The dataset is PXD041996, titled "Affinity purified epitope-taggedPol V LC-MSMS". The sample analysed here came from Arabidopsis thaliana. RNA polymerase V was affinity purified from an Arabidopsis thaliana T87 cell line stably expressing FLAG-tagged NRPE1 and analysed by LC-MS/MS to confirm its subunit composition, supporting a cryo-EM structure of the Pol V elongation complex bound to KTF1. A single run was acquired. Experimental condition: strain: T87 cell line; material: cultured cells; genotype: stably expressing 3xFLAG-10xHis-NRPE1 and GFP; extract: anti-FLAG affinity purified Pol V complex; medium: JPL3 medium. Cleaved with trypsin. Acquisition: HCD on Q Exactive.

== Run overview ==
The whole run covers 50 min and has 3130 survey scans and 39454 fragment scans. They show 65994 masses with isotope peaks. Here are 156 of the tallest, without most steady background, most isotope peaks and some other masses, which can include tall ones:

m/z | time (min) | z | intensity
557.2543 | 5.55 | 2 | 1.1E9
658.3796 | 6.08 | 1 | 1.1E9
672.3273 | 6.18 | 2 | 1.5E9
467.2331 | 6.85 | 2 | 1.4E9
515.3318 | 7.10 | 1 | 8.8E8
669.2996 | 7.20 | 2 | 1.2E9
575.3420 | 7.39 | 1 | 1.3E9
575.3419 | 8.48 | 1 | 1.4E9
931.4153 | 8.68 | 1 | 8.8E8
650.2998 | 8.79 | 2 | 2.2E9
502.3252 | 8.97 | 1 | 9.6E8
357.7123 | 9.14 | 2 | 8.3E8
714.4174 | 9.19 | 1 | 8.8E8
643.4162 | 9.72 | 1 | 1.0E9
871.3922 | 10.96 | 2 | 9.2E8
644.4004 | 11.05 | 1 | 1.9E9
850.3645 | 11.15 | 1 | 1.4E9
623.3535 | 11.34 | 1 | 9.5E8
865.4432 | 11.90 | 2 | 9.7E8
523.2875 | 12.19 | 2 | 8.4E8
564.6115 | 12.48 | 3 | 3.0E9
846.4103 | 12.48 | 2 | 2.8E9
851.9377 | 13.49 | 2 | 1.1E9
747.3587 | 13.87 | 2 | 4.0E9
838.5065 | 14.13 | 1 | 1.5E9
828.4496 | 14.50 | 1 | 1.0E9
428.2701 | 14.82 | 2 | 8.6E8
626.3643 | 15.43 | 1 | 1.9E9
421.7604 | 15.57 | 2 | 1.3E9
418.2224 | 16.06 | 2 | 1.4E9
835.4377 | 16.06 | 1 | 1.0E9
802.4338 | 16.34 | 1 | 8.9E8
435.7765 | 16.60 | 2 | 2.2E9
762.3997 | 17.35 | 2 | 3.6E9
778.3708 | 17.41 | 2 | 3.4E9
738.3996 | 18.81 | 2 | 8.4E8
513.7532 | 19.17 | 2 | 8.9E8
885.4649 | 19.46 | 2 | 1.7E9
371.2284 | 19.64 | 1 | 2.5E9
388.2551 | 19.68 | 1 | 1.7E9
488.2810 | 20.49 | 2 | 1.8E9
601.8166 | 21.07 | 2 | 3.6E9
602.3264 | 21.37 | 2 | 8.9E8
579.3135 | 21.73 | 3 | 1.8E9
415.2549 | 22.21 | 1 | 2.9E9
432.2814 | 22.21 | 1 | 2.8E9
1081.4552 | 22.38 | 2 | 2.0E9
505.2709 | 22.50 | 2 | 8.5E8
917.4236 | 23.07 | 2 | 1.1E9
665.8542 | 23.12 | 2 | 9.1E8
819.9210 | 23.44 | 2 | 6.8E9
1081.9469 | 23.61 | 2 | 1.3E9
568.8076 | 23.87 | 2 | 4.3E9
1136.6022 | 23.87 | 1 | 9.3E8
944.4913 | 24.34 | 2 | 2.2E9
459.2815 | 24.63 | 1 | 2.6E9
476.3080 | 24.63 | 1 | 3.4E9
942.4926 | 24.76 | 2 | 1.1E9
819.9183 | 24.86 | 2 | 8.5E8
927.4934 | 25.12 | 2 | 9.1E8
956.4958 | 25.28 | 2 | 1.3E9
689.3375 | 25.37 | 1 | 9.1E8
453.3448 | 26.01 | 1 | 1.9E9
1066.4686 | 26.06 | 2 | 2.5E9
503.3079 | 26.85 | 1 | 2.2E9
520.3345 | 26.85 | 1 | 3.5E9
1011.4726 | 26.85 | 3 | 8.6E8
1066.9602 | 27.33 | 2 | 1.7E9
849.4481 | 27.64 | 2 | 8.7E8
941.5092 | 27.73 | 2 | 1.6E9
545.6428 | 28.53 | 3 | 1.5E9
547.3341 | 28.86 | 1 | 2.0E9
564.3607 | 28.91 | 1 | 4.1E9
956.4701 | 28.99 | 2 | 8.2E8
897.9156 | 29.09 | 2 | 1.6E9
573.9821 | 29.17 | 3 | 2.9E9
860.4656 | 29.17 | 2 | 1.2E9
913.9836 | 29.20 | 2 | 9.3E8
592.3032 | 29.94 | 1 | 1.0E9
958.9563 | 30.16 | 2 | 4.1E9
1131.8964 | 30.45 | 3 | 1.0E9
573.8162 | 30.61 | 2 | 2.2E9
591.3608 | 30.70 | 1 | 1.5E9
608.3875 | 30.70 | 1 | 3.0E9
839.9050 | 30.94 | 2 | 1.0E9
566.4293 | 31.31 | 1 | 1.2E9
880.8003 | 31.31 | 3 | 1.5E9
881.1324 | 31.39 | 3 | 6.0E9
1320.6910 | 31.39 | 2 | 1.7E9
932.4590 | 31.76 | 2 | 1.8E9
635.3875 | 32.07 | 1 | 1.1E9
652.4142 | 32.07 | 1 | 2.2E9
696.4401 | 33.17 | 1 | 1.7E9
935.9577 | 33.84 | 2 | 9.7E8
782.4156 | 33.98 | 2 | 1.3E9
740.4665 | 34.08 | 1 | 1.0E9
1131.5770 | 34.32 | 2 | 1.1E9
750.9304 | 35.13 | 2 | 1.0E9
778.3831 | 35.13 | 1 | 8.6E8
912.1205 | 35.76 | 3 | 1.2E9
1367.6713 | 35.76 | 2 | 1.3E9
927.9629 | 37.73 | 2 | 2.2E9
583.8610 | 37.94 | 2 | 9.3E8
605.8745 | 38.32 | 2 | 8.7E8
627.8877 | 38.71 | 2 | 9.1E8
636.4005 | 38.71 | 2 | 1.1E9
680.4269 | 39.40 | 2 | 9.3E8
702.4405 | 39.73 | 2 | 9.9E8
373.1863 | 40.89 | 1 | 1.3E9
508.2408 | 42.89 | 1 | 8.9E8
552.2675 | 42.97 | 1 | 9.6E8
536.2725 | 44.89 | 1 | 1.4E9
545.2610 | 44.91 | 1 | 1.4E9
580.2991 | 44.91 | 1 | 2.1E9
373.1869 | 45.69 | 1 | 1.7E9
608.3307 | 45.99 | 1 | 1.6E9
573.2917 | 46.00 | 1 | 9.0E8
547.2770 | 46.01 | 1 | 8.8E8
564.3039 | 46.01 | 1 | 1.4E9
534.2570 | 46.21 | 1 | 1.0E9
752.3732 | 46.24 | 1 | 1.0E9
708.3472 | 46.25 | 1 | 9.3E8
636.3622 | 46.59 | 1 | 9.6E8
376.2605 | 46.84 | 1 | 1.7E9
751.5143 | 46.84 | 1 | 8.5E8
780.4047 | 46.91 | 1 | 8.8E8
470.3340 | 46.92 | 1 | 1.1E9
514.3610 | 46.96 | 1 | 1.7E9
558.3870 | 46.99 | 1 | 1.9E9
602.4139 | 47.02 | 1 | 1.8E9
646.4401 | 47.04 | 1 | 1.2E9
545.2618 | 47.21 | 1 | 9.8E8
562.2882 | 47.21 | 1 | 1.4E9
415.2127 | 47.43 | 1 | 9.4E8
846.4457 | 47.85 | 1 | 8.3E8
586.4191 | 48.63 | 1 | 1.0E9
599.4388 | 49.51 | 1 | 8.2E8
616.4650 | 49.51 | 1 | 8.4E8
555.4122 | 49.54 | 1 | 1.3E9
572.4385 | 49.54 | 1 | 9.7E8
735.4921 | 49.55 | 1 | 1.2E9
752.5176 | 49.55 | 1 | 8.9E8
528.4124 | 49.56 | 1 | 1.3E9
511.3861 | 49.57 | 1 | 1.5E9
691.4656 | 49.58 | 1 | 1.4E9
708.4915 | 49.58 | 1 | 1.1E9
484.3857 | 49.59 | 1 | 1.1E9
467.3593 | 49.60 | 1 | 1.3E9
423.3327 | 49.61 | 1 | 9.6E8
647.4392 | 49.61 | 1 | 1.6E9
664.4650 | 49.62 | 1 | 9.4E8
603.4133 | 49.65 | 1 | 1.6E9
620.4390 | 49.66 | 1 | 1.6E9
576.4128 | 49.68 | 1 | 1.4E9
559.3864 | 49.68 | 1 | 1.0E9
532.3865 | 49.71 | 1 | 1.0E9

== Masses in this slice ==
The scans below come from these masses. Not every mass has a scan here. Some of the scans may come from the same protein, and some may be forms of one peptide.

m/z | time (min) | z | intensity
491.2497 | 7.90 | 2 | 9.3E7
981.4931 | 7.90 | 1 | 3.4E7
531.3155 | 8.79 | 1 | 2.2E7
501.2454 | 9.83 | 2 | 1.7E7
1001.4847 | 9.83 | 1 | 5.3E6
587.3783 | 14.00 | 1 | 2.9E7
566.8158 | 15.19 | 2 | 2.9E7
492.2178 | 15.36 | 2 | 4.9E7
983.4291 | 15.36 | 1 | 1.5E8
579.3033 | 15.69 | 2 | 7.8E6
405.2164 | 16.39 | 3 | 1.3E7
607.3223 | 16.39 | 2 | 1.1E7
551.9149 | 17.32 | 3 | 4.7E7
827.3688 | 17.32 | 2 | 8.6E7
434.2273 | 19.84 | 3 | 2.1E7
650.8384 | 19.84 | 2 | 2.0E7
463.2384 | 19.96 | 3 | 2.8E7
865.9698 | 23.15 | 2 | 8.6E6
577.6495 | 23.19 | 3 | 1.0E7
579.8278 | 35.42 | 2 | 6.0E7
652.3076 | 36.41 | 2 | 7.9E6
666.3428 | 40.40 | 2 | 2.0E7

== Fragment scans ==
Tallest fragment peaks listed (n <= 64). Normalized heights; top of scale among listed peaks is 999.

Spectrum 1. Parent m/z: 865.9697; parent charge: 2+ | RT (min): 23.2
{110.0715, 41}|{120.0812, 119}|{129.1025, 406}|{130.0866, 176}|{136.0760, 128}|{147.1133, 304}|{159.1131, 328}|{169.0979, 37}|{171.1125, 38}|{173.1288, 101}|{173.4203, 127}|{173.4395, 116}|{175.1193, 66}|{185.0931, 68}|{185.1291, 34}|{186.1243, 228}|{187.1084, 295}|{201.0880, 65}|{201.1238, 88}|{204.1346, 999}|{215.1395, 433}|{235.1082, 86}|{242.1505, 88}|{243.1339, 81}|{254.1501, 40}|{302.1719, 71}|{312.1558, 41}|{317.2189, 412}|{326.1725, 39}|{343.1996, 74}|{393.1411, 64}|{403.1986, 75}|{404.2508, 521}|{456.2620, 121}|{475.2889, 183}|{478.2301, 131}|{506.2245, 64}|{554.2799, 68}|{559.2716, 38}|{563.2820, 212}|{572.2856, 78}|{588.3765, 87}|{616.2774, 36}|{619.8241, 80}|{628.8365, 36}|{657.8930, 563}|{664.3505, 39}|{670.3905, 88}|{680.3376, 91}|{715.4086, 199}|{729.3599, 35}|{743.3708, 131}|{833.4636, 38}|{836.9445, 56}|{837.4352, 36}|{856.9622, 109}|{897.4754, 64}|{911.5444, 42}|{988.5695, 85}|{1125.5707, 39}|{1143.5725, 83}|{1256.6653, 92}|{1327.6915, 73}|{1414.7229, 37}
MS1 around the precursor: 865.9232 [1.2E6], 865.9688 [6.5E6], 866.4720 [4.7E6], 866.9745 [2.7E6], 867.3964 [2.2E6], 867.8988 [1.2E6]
Peak identities:
129.1025	y1-H2O
130.0866	y1-NH3
147.1133	y1
159.1131	a2
169.0979	b2-H2O
171.1125	internal GI
173.1288	internal SL-CO
185.1291	internal LA
186.1243	y2-H2O
187.1084	b2
201.1238	internal SL
204.1346	y2
215.1395	internal TL
317.2189	y3
404.2508	y4
475.2889	y5
563.2820	b11-H2O 2+
572.2856	b11 2+
588.3765	y6
619.8241	b12-H2O 2+
628.8365	b12 2+
657.8930	y13 2+
664.3505	b13 2+
715.4086	y14 2+
743.3708	b7
856.9622	precursor-H2O 2+
988.5695	y10
1125.5707	b11-H2O
1143.5725	b11
1256.6653	b12
1327.6915	b13
1414.7229	b14
Putative IDs:
  SVDDGIRPTTTLASLGK	99%

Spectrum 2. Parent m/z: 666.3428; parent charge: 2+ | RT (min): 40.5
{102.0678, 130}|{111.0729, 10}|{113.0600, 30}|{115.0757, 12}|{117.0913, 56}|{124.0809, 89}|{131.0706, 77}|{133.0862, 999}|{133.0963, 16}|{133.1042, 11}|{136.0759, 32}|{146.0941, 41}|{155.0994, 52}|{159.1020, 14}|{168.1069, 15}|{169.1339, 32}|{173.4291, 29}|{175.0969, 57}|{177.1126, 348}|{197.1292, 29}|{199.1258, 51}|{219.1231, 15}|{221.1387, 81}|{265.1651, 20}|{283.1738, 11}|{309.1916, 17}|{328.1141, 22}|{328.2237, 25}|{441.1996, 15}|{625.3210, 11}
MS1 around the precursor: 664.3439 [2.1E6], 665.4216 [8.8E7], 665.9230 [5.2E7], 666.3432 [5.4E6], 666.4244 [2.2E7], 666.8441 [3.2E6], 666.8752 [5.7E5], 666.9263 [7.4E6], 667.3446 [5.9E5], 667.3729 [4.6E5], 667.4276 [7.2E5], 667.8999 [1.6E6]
Peak identities:
136.0759	imm. Y
328.2237	y3
Putative IDs:
  DTYPDDLLAPVL	45%

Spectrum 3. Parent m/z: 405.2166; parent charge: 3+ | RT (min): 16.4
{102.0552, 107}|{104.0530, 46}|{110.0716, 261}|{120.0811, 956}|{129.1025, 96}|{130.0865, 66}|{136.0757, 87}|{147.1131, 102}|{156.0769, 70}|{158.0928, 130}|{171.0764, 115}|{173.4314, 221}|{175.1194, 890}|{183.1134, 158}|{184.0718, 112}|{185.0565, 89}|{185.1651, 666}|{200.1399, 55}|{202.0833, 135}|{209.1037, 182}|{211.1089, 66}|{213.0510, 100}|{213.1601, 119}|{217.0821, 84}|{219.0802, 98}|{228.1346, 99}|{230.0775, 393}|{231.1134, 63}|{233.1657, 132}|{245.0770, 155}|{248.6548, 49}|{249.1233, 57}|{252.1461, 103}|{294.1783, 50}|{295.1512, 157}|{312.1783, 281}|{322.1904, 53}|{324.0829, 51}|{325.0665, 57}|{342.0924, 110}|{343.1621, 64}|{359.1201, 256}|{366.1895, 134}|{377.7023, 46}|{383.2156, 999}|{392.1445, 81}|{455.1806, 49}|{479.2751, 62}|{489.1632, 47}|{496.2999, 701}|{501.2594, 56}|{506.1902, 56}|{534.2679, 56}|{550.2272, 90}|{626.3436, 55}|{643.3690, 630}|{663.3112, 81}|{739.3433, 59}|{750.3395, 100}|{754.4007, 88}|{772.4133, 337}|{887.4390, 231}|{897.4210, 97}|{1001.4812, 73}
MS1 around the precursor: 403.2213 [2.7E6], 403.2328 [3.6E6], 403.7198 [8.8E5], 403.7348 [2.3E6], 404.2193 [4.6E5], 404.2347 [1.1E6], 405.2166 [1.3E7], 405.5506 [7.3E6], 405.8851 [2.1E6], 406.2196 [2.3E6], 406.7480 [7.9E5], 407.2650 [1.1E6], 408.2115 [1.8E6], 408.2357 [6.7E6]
Peak identities:
102.0552	imm. E
110.0716	imm. H
120.0811	imm. F
158.0928	y1-NH3
175.1194	y1
185.1651	a2
200.1399	internal LN-CO
202.0833	internal ND-CO
209.1037	internal AH
213.1601	b2
217.0821	internal DE-CO
228.1346	internal LN
230.0775	internal ND
245.0770	internal DE
248.6548	y4 2+
295.1512	y2-NH3
312.1783	y2
322.1904	y5 2+
343.1621	internal LND
359.1201	internal NDE
366.1895	y3-NH3
377.7023	y6-H2O 2+
383.2156	y3
392.1445	internal DEF
479.2751	y4-NH3
496.2999	y4
506.1902	internal NDEF
626.3436	y5-NH3
643.3690	y5
754.4007	y6-H2O
772.4133	y6
887.4390	y7
1001.4812	y8
Putative IDs:
  VLNDEFIAHR	99%

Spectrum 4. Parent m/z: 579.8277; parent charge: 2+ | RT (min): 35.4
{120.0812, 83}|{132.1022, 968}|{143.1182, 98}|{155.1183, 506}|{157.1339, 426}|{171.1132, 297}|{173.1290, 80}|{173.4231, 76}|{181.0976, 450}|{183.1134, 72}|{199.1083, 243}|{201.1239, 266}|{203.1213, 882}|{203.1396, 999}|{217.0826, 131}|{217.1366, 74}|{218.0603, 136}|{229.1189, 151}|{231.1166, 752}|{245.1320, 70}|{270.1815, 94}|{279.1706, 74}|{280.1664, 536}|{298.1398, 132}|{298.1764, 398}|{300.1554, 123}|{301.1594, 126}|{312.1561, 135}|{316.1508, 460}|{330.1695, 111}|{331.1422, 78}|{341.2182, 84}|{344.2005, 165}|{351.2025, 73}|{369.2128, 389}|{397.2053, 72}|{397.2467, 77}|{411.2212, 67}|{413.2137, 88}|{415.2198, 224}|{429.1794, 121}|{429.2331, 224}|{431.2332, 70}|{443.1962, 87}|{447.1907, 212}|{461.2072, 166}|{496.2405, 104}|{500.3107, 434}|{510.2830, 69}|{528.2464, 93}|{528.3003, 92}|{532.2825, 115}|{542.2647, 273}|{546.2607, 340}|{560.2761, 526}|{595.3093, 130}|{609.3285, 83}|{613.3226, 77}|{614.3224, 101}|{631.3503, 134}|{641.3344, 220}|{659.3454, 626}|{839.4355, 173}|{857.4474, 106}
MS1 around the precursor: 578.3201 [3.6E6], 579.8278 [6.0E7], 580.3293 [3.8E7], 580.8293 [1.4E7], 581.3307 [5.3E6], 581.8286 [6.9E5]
Peak identities:
132.1022	y1
143.1182	internal VA-CO
171.1132	internal VA
173.1290	internal IS-CO
181.0976	internal PT-H2O
183.1134	internal IS-H2O
199.1083	internal PT
201.1239	internal IS
203.1213	a2
203.1396	y2
217.0826	internal SE
217.1366	internal MI-CO
229.1189	internal EV
231.1166	b2
245.1320	internal MI
280.1664	internal VPT-H2O
298.1398	internal SEV-H2O
298.1764	internal VPT
312.1561	internal ISE-H2O
316.1508	internal SEV
330.1695	internal ISE
344.2005	b3
369.2128	internal PTVA
397.2467	internal VPTV
429.2331	internal ISEV
431.2332	b4
461.2072	internal MISE
500.3107	y5
532.2825	a5
542.2647	b5-H2O
560.2761	b5
631.3503	a6
641.3344	b6-H2O
659.3454	b6
839.4355	b8-H2O
857.4474	b8
Putative IDs:
  VMISEVPTVAI	99%

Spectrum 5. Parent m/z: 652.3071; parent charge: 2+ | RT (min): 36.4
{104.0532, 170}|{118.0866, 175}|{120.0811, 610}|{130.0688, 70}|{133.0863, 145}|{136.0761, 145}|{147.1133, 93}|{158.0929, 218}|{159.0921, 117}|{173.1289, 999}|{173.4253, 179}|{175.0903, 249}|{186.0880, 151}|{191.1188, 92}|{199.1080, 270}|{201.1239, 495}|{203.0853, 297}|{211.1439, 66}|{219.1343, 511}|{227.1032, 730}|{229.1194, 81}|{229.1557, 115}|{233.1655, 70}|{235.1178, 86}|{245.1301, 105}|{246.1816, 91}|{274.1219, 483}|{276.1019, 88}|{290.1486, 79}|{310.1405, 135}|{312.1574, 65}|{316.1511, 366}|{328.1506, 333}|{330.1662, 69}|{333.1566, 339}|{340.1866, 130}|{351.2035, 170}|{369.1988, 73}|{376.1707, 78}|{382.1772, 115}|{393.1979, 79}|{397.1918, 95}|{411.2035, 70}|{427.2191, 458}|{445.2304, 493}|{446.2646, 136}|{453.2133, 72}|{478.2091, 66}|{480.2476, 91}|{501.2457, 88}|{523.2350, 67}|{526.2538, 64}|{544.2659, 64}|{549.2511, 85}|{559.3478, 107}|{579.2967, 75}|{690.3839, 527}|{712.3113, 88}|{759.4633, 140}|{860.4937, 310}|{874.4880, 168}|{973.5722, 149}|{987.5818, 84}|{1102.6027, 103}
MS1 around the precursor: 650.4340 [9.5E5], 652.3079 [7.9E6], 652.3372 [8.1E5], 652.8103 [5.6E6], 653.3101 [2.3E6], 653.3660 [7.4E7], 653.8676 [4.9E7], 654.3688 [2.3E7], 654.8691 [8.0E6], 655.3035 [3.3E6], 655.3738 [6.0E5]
Peak identities:
104.0532	imm. M
118.0866	y1
120.0811	imm. F
136.0761	imm. Y
175.0903	a2
201.1239	y2-H2O
203.0853	b2
219.1343	y2
274.1219	b3
290.1486	internal AAF
310.1405	internal PET-H2O
328.1506	internal PET
330.1662	y3-H2O
382.1772	internal AFY
427.2191	y4-H2O
445.2304	y4
453.2133	internal AAFY
712.3113	b7
Putative IDs:
  MAAFYAGFPETV	99%

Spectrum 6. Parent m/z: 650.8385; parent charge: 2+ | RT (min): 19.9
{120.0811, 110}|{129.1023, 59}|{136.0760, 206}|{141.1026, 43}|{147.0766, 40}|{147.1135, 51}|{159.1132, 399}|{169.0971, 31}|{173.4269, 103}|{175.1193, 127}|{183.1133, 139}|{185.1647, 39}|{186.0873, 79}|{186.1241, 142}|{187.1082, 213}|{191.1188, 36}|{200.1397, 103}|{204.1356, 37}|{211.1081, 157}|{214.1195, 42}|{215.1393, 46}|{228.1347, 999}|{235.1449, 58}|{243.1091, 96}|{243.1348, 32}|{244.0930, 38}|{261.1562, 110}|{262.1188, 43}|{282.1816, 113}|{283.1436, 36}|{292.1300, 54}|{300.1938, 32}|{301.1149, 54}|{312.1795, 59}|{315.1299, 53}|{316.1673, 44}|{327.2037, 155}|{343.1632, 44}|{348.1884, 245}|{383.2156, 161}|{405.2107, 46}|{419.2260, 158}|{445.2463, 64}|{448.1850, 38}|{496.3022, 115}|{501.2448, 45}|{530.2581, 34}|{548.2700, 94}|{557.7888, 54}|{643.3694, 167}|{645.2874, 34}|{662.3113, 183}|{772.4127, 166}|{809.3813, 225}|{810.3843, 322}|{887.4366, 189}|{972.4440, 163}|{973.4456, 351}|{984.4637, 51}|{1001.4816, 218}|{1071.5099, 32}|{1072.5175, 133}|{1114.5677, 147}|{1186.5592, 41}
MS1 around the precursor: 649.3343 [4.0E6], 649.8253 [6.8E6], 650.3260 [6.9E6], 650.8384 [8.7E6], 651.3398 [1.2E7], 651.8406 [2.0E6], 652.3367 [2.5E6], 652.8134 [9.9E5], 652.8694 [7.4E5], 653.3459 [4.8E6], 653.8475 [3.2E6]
Compared with scan 3, the neutral mass is about 87.03 Da heavier. Shared peaks include that scan's y1, y2, y3, y4, y5, y6, y7 and y8. Shifted by that mass: scan 3's b2 to 300.1938 (b3 here).
Peak identities:
120.0811	imm. F
159.1132	a2
169.0971	b2-H2O
175.1193	y1
187.1082	b2
282.1816	b3-H2O
300.1938	b3
312.1795	y2
327.2037	internal VLN
343.1632	internal LND
383.2156	y3
496.3022	y4
501.2448	y8 2+
557.7888	y9 2+
643.3694	y5
772.4127	y6
887.4366	y7
984.4637	y8-NH3
1001.4816	y8
1114.5677	y9
Putative IDs:
  SVLNDEFIAHR	99%

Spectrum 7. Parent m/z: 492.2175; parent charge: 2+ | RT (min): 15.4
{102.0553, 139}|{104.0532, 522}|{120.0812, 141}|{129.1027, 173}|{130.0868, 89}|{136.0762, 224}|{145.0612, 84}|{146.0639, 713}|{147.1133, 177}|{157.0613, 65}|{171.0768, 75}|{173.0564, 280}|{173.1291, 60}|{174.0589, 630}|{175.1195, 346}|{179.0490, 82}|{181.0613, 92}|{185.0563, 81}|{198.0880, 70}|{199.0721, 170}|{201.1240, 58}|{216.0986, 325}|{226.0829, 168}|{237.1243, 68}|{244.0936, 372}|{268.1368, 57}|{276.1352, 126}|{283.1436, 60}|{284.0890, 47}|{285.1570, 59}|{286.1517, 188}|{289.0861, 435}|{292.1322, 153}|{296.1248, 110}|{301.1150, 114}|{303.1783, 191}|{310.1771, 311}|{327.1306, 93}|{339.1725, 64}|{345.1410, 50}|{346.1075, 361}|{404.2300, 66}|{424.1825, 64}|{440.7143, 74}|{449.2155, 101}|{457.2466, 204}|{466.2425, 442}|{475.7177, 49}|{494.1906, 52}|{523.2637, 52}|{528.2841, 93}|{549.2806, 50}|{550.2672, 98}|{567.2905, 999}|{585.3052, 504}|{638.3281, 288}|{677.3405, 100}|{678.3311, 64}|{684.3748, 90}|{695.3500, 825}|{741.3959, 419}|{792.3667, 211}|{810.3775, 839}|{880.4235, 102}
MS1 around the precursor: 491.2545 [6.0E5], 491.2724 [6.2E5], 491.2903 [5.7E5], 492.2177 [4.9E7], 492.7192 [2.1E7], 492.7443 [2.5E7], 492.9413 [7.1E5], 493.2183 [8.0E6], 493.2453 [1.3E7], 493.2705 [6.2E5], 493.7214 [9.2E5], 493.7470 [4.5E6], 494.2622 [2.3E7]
Peak identities:
104.0532	imm. M
136.0762	imm. Y
145.0612	internal DG-CO
146.0639	a1
173.0564	internal DG
174.0589	b1
175.1195	y1
244.0936	internal DGA
286.1517	y2-NH3
289.0861	b2
292.1322	internal YQ
303.1783	y2
339.1725	y6-H2O 2+
345.1410	internal DGAT
346.1075	b3
449.2155	y3-NH3
466.2425	y3
549.2806	y4-H2O
550.2672	y4-NH3
567.2905	y4
638.3281	y5
677.3405	y6-H2O
695.3500	y6
792.3667	y7-H2O
810.3775	y7
Putative IDs:
  [Acetyl]-MDGATYQR	99%

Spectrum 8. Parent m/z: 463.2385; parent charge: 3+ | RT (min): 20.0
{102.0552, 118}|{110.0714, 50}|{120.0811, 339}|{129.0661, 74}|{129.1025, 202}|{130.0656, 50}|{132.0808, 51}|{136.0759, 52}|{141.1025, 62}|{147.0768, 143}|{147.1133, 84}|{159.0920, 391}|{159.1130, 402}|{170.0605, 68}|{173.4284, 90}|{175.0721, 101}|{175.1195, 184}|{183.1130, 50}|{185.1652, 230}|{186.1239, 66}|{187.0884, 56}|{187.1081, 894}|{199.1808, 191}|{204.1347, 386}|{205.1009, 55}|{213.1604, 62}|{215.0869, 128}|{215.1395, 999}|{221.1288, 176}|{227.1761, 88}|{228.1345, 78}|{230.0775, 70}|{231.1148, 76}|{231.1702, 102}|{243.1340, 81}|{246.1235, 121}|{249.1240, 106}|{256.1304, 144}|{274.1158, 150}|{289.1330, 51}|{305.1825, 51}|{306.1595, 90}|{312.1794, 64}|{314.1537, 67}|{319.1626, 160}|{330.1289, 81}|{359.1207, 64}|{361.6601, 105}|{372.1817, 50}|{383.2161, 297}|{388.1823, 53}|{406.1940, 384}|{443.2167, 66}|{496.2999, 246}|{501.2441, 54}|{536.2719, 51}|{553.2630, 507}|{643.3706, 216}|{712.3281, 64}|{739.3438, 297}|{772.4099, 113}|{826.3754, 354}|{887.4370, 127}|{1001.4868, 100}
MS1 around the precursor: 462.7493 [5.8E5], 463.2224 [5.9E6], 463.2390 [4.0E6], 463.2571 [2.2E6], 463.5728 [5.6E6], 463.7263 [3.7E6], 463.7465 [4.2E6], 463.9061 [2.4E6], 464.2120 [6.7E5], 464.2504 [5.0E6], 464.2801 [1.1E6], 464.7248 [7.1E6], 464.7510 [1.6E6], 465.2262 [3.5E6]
Relative to scan 6, the neutral mass is about 87.03 Da heavier. Recurring here: scan 6's y2, y3, y4, y5, y6, y7, y8 and y8 2+.
Peak identities:
102.0552	imm. E
110.0714	imm. H
120.0811	imm. F
147.0768	a2
175.0721	b2
175.1195	y1
256.1304	b3-H2O
312.1794	y2
359.1207	internal NDE
383.2161	y3
496.2999	y4
501.2441	y8 2+
643.3706	y5
772.4099	y6
887.4370	y7
1001.4868	y8
Putative IDs:
  SSVLNDEFIAHR	99%

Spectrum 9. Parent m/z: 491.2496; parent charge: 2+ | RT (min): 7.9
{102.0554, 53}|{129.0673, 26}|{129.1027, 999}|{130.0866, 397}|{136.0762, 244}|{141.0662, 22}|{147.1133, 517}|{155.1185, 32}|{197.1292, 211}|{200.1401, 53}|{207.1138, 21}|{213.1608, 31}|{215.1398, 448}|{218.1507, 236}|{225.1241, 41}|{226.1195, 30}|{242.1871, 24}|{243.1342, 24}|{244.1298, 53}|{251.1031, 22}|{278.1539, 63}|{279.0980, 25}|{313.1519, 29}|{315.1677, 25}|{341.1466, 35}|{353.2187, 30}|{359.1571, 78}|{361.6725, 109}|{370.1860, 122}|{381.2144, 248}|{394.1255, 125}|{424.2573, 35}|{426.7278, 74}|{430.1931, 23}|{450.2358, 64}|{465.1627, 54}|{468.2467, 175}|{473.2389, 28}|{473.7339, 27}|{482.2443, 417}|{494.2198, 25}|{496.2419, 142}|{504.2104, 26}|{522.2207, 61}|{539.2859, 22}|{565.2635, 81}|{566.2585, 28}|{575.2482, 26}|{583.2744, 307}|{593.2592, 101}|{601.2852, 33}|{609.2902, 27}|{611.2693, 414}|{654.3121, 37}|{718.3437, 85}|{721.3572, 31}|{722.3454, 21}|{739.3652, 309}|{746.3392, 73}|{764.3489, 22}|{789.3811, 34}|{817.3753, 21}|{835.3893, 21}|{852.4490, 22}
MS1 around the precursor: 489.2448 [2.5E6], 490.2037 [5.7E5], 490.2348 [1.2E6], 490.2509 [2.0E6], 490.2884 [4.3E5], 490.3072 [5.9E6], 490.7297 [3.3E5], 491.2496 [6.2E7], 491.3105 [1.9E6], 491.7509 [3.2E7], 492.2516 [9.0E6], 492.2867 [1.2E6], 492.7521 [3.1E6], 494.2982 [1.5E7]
Peak identities:
102.0554	a1
129.1027	y1-H2O
130.0866	y1-NH3
136.0762	imm. Y
147.1133	y1
200.1401	y2-H2O
215.1398	a2
218.1507	y2
225.1241	b2-H2O
242.1871	internal LK
243.1342	b2
244.1298	internal KD
251.1031	internal DY-CO
279.0980	internal DY
353.2187	b3-H2O
359.1571	internal KDD
361.6725	y6-NH3 2+
370.1860	y6 2+
381.2144	y3
394.1255	internal DDY
426.7278	y7 2+
465.1627	internal DDYA
468.2467	b4-H2O
482.2443	precursor-H2O 2+
496.2419	y4
522.2207	internal KDDY
583.2744	b5-H2O
593.2592	y5-H2O
601.2852	b5
611.2693	y5
721.3572	y6-H2O
739.3652	y6
746.3392	b6-H2O
764.3489	b6
817.3753	b7-H2O
835.3893	b7
852.4490	y7
Putative IDs:
  ELKDDYAK	99%

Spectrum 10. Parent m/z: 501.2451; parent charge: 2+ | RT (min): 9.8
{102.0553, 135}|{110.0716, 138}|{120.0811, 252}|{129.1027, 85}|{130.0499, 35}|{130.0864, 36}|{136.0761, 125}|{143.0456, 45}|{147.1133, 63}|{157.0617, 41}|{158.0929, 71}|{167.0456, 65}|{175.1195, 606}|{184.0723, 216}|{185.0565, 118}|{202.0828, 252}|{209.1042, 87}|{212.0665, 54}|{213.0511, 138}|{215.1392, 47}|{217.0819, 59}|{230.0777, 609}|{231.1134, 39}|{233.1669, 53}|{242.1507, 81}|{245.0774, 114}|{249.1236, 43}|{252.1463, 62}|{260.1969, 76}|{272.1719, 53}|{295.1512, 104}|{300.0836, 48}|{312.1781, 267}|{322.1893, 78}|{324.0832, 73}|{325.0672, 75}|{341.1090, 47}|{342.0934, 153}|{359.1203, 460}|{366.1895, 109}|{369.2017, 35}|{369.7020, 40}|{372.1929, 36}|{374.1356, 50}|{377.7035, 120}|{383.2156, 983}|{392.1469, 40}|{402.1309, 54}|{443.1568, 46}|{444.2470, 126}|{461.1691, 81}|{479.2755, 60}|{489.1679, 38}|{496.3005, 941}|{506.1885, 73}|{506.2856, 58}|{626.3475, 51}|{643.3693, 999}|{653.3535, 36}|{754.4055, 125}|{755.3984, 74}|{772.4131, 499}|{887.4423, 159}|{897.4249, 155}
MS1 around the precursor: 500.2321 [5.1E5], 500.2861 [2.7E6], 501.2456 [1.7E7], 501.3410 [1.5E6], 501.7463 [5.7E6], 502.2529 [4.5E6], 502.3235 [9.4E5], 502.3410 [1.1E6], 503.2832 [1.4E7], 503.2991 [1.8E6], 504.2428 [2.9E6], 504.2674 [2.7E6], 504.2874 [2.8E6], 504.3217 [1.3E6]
Against scan 3, the neutral mass is about 212.15 Da lighter. Shared peaks include that scan's y1, y2, y3, y4, y5, y5 2+, y6 and y7.
Peak identities:
102.0553	imm. E
110.0716	imm. H
120.0811	imm. F
158.0929	y1-NH3
175.1195	y1
202.0828	a2
209.1042	internal AH
212.0665	b2-H2O
213.0511	b2-NH3
217.0819	internal DE-CO
230.0777	b2
245.0774	internal DE
295.1512	y2-NH3
312.1781	y2
322.1893	y5 2+
341.1090	b3-H2O
342.0934	b3-NH3
359.1203	b3
366.1895	y3-NH3
374.1356	internal DEF-H2O
377.7035	y6-H2O 2+
383.2156	y3
392.1469	internal DEF
479.2755	y4-NH3
489.1679	b4-NH3
496.3005	y4
506.1885	b4
626.3475	y5-NH3
643.3693	y5
754.4055	y6-H2O
772.4131	y6
887.4423	y7
Putative IDs:
  NDEFIAHR	99%

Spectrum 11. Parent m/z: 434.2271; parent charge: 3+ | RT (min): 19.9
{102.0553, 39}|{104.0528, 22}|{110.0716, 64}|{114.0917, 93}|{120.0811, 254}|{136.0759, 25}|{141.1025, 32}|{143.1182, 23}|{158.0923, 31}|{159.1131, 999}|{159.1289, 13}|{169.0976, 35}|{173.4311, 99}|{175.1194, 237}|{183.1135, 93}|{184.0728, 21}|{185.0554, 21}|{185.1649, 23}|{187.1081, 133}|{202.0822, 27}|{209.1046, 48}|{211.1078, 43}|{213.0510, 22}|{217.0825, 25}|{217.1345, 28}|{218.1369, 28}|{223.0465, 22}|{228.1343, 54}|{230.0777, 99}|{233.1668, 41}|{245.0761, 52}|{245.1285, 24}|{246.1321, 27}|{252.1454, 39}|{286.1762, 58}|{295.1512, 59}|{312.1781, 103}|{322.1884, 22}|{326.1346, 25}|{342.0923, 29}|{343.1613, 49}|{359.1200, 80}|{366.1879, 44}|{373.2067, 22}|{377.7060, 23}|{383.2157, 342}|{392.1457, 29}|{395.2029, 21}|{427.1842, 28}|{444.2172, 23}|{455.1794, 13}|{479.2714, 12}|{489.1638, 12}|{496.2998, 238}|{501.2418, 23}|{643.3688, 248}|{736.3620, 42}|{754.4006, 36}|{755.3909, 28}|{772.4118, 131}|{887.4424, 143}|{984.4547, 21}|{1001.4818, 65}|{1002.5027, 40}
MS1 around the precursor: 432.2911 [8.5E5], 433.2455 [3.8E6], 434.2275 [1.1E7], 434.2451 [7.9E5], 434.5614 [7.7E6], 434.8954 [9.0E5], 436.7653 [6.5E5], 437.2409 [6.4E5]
Same neutral mass as scan 6, at another charge and at about the same time. The peaks in common include scan 6's y2, y3, y4, y5, y6, y7, y8 and y8 2+.
Peak identities:
102.0553	imm. E
110.0716	imm. H
120.0811	imm. F
158.0923	y1-NH3
159.1131	a2
169.0976	b2-H2O
175.1194	y1
187.1081	b2
202.0822	internal ND-CO
209.1046	internal AH
217.0825	internal DE-CO
228.1343	internal LN
230.0777	internal ND
245.0761	internal DE
295.1512	y2-NH3
312.1781	y2
322.1884	y5 2+
343.1613	internal LND
359.1200	internal NDE
366.1879	y3-NH3
377.7060	y6-H2O 2+
383.2157	y3
392.1457	internal DEF
479.2714	y4-NH3
496.2998	y4
501.2418	y8 2+
643.3688	y5
754.4006	y6-H2O
755.3909	y6-NH3
772.4118	y6
887.4424	y7
984.4547	y8-NH3
1001.4818	y8
Putative IDs:
  SVLNDEFIAHR	99%

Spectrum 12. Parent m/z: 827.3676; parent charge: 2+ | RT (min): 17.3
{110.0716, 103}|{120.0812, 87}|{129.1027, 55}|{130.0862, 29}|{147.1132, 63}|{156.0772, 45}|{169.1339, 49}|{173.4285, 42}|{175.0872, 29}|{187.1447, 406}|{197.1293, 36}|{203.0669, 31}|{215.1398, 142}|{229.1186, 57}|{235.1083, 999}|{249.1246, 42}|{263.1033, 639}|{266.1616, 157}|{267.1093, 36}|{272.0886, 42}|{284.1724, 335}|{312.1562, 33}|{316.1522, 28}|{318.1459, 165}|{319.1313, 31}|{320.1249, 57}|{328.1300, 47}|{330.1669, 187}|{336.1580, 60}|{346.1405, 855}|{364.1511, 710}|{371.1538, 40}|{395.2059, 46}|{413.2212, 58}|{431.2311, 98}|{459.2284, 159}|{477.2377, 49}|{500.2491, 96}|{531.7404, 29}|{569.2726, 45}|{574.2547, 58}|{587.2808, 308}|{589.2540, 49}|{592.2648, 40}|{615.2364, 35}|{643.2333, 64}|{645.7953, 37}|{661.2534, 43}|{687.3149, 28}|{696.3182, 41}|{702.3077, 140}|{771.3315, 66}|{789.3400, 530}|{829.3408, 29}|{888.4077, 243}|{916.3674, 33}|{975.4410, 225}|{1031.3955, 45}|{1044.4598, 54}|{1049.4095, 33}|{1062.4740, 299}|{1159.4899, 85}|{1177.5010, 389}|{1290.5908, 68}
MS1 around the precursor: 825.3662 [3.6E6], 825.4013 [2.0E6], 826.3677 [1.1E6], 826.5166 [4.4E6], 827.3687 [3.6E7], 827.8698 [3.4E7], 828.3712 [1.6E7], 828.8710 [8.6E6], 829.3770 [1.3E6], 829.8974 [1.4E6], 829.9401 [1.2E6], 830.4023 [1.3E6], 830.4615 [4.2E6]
Peak identities:
110.0716	imm. H
120.0812	imm. F
129.1027	y1-H2O
130.0862	y1-NH3
147.1132	y1
187.1447	internal TI-CO
197.1293	internal TI-H2O
203.0669	internal DS
215.1398	internal TI
229.1186	internal ID
235.1083	a2
249.1246	internal FT
263.1033	b2
266.1616	y2-H2O
267.1093	internal EH
284.1724	y2
312.1562	internal TID-H2O
316.1522	internal IDS
330.1669	internal TID
336.1580	a3
346.1405	b3-H2O
364.1511	b3
395.2059	y3-H2O
459.2284	b4-H2O
477.2377	b4
500.2491	y4
531.7404	y10 2+
569.2726	y5-H2O
574.2547	b5-H2O
587.2808	y5
589.2540	y11 2+
592.2648	b5
645.7953	y12 2+
687.3149	y13-H2O 2+
696.3182	y13 2+
702.3077	y6
771.3315	y7-H2O
789.3400	y7
888.4077	y8
975.4410	y9
1044.4598	y10-H2O
1062.4740	y10
1159.4899	y11-H2O
1177.5010	y11
1290.5908	y12
Putative IDs:
  DFTIDSSVSDSSEHK	99%

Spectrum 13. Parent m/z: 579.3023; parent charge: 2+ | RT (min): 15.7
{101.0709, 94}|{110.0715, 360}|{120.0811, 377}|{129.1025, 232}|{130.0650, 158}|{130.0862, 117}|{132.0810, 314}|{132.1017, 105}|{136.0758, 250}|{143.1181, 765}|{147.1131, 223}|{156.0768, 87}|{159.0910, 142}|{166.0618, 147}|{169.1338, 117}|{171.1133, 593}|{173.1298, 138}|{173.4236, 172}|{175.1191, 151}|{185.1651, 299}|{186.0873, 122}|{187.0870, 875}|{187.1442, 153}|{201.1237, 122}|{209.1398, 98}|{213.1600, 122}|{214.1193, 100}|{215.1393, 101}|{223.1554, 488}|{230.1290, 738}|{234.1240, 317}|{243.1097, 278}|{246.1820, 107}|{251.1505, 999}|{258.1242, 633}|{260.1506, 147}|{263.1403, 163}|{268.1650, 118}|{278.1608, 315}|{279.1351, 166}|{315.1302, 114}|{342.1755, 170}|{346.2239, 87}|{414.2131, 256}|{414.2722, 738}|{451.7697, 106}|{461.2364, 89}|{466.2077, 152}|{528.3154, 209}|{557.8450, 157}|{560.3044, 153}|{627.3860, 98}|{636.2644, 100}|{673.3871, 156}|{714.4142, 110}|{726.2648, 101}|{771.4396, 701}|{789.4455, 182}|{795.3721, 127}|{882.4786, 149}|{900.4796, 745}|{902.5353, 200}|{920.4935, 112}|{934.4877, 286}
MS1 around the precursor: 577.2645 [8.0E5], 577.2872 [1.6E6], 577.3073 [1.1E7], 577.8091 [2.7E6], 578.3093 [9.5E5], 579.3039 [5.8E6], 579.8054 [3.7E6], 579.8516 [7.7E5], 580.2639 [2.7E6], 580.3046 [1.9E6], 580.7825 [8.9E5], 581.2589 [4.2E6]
Peak identities:
129.1025	y1-H2O
130.0862	y1-NH3
147.1131	y1
159.0910	imm. W
230.1290	a2
246.1820	y2
258.1242	b2
268.1650	internal PAV
414.2722	y4
528.3154	y5
627.3860	y6
714.4142	y7
771.4396	y8
882.4786	y9-H2O
900.4796	y9
Putative IDs:
  AWEGSVNPAVK	99%

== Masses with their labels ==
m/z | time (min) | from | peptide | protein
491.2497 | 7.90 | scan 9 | ELKDDYAK | NRPB3 (or a close relative)
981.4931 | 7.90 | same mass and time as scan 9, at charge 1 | ELKDDYAK | NRPB3 (or a close relative)
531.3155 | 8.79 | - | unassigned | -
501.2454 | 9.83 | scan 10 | NDEFIAHR | NRPB3
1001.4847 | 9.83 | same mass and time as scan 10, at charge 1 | NDEFIAHR | NRPB3
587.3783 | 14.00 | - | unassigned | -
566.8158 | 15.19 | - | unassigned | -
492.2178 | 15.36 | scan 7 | [Acetyl]-MDGATYQR | NRPB3
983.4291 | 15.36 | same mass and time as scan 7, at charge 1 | [Acetyl]-MDGATYQR | NRPB3
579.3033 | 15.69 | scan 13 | AWEGSVNPAVK | PED1
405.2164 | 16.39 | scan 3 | VLNDEFIAHR | NRPB3
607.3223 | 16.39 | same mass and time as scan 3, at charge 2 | VLNDEFIAHR | NRPB3
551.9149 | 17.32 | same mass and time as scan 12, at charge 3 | DFTIDSSVSDSSEHK | NRPB3
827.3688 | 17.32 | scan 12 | DFTIDSSVSDSSEHK | NRPB3
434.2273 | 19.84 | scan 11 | SVLNDEFIAHR | NRPB3
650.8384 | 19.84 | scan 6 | SVLNDEFIAHR | NRPB3
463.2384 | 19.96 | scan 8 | SSVLNDEFIAHR | NRPB3
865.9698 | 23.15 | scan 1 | SVDDGIRPTTTLASLGK | PED1
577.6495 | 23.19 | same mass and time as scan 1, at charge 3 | SVDDGIRPTTTLASLGK | PED1
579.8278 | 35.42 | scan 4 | VMISEVPTVAI | NRPB3
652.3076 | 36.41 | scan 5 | MAAFYAGFPETV | PED1 (or a close relative)
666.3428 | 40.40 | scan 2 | DTYPDDLLAPVL (only a guess) | PED1, if the peptide is right

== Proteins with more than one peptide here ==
- Scans 1, 5 and 13: 3 peptides of 3-ketoacyl-CoA thiolase 2, peroxisomal (PED1, Q56WD9). These scans cover residues 118-129, 174-184 and 259-275 of its 462 residues. 1 of the peptides could also come from a close relative. Scan 2 may belong here too.
- Scans 3, 4, 6, 7, 8, 9, 10, 11 and 12: 8 peptides of DNA-directed RNA polymerases II, IV and V subunit 3 (NRPB3, Q39211). These scans cover residues 1-8, 16-23, 40-50, 59-70 and 136-150 of its 319 residues. 1 of the peptides could also come from a close relative.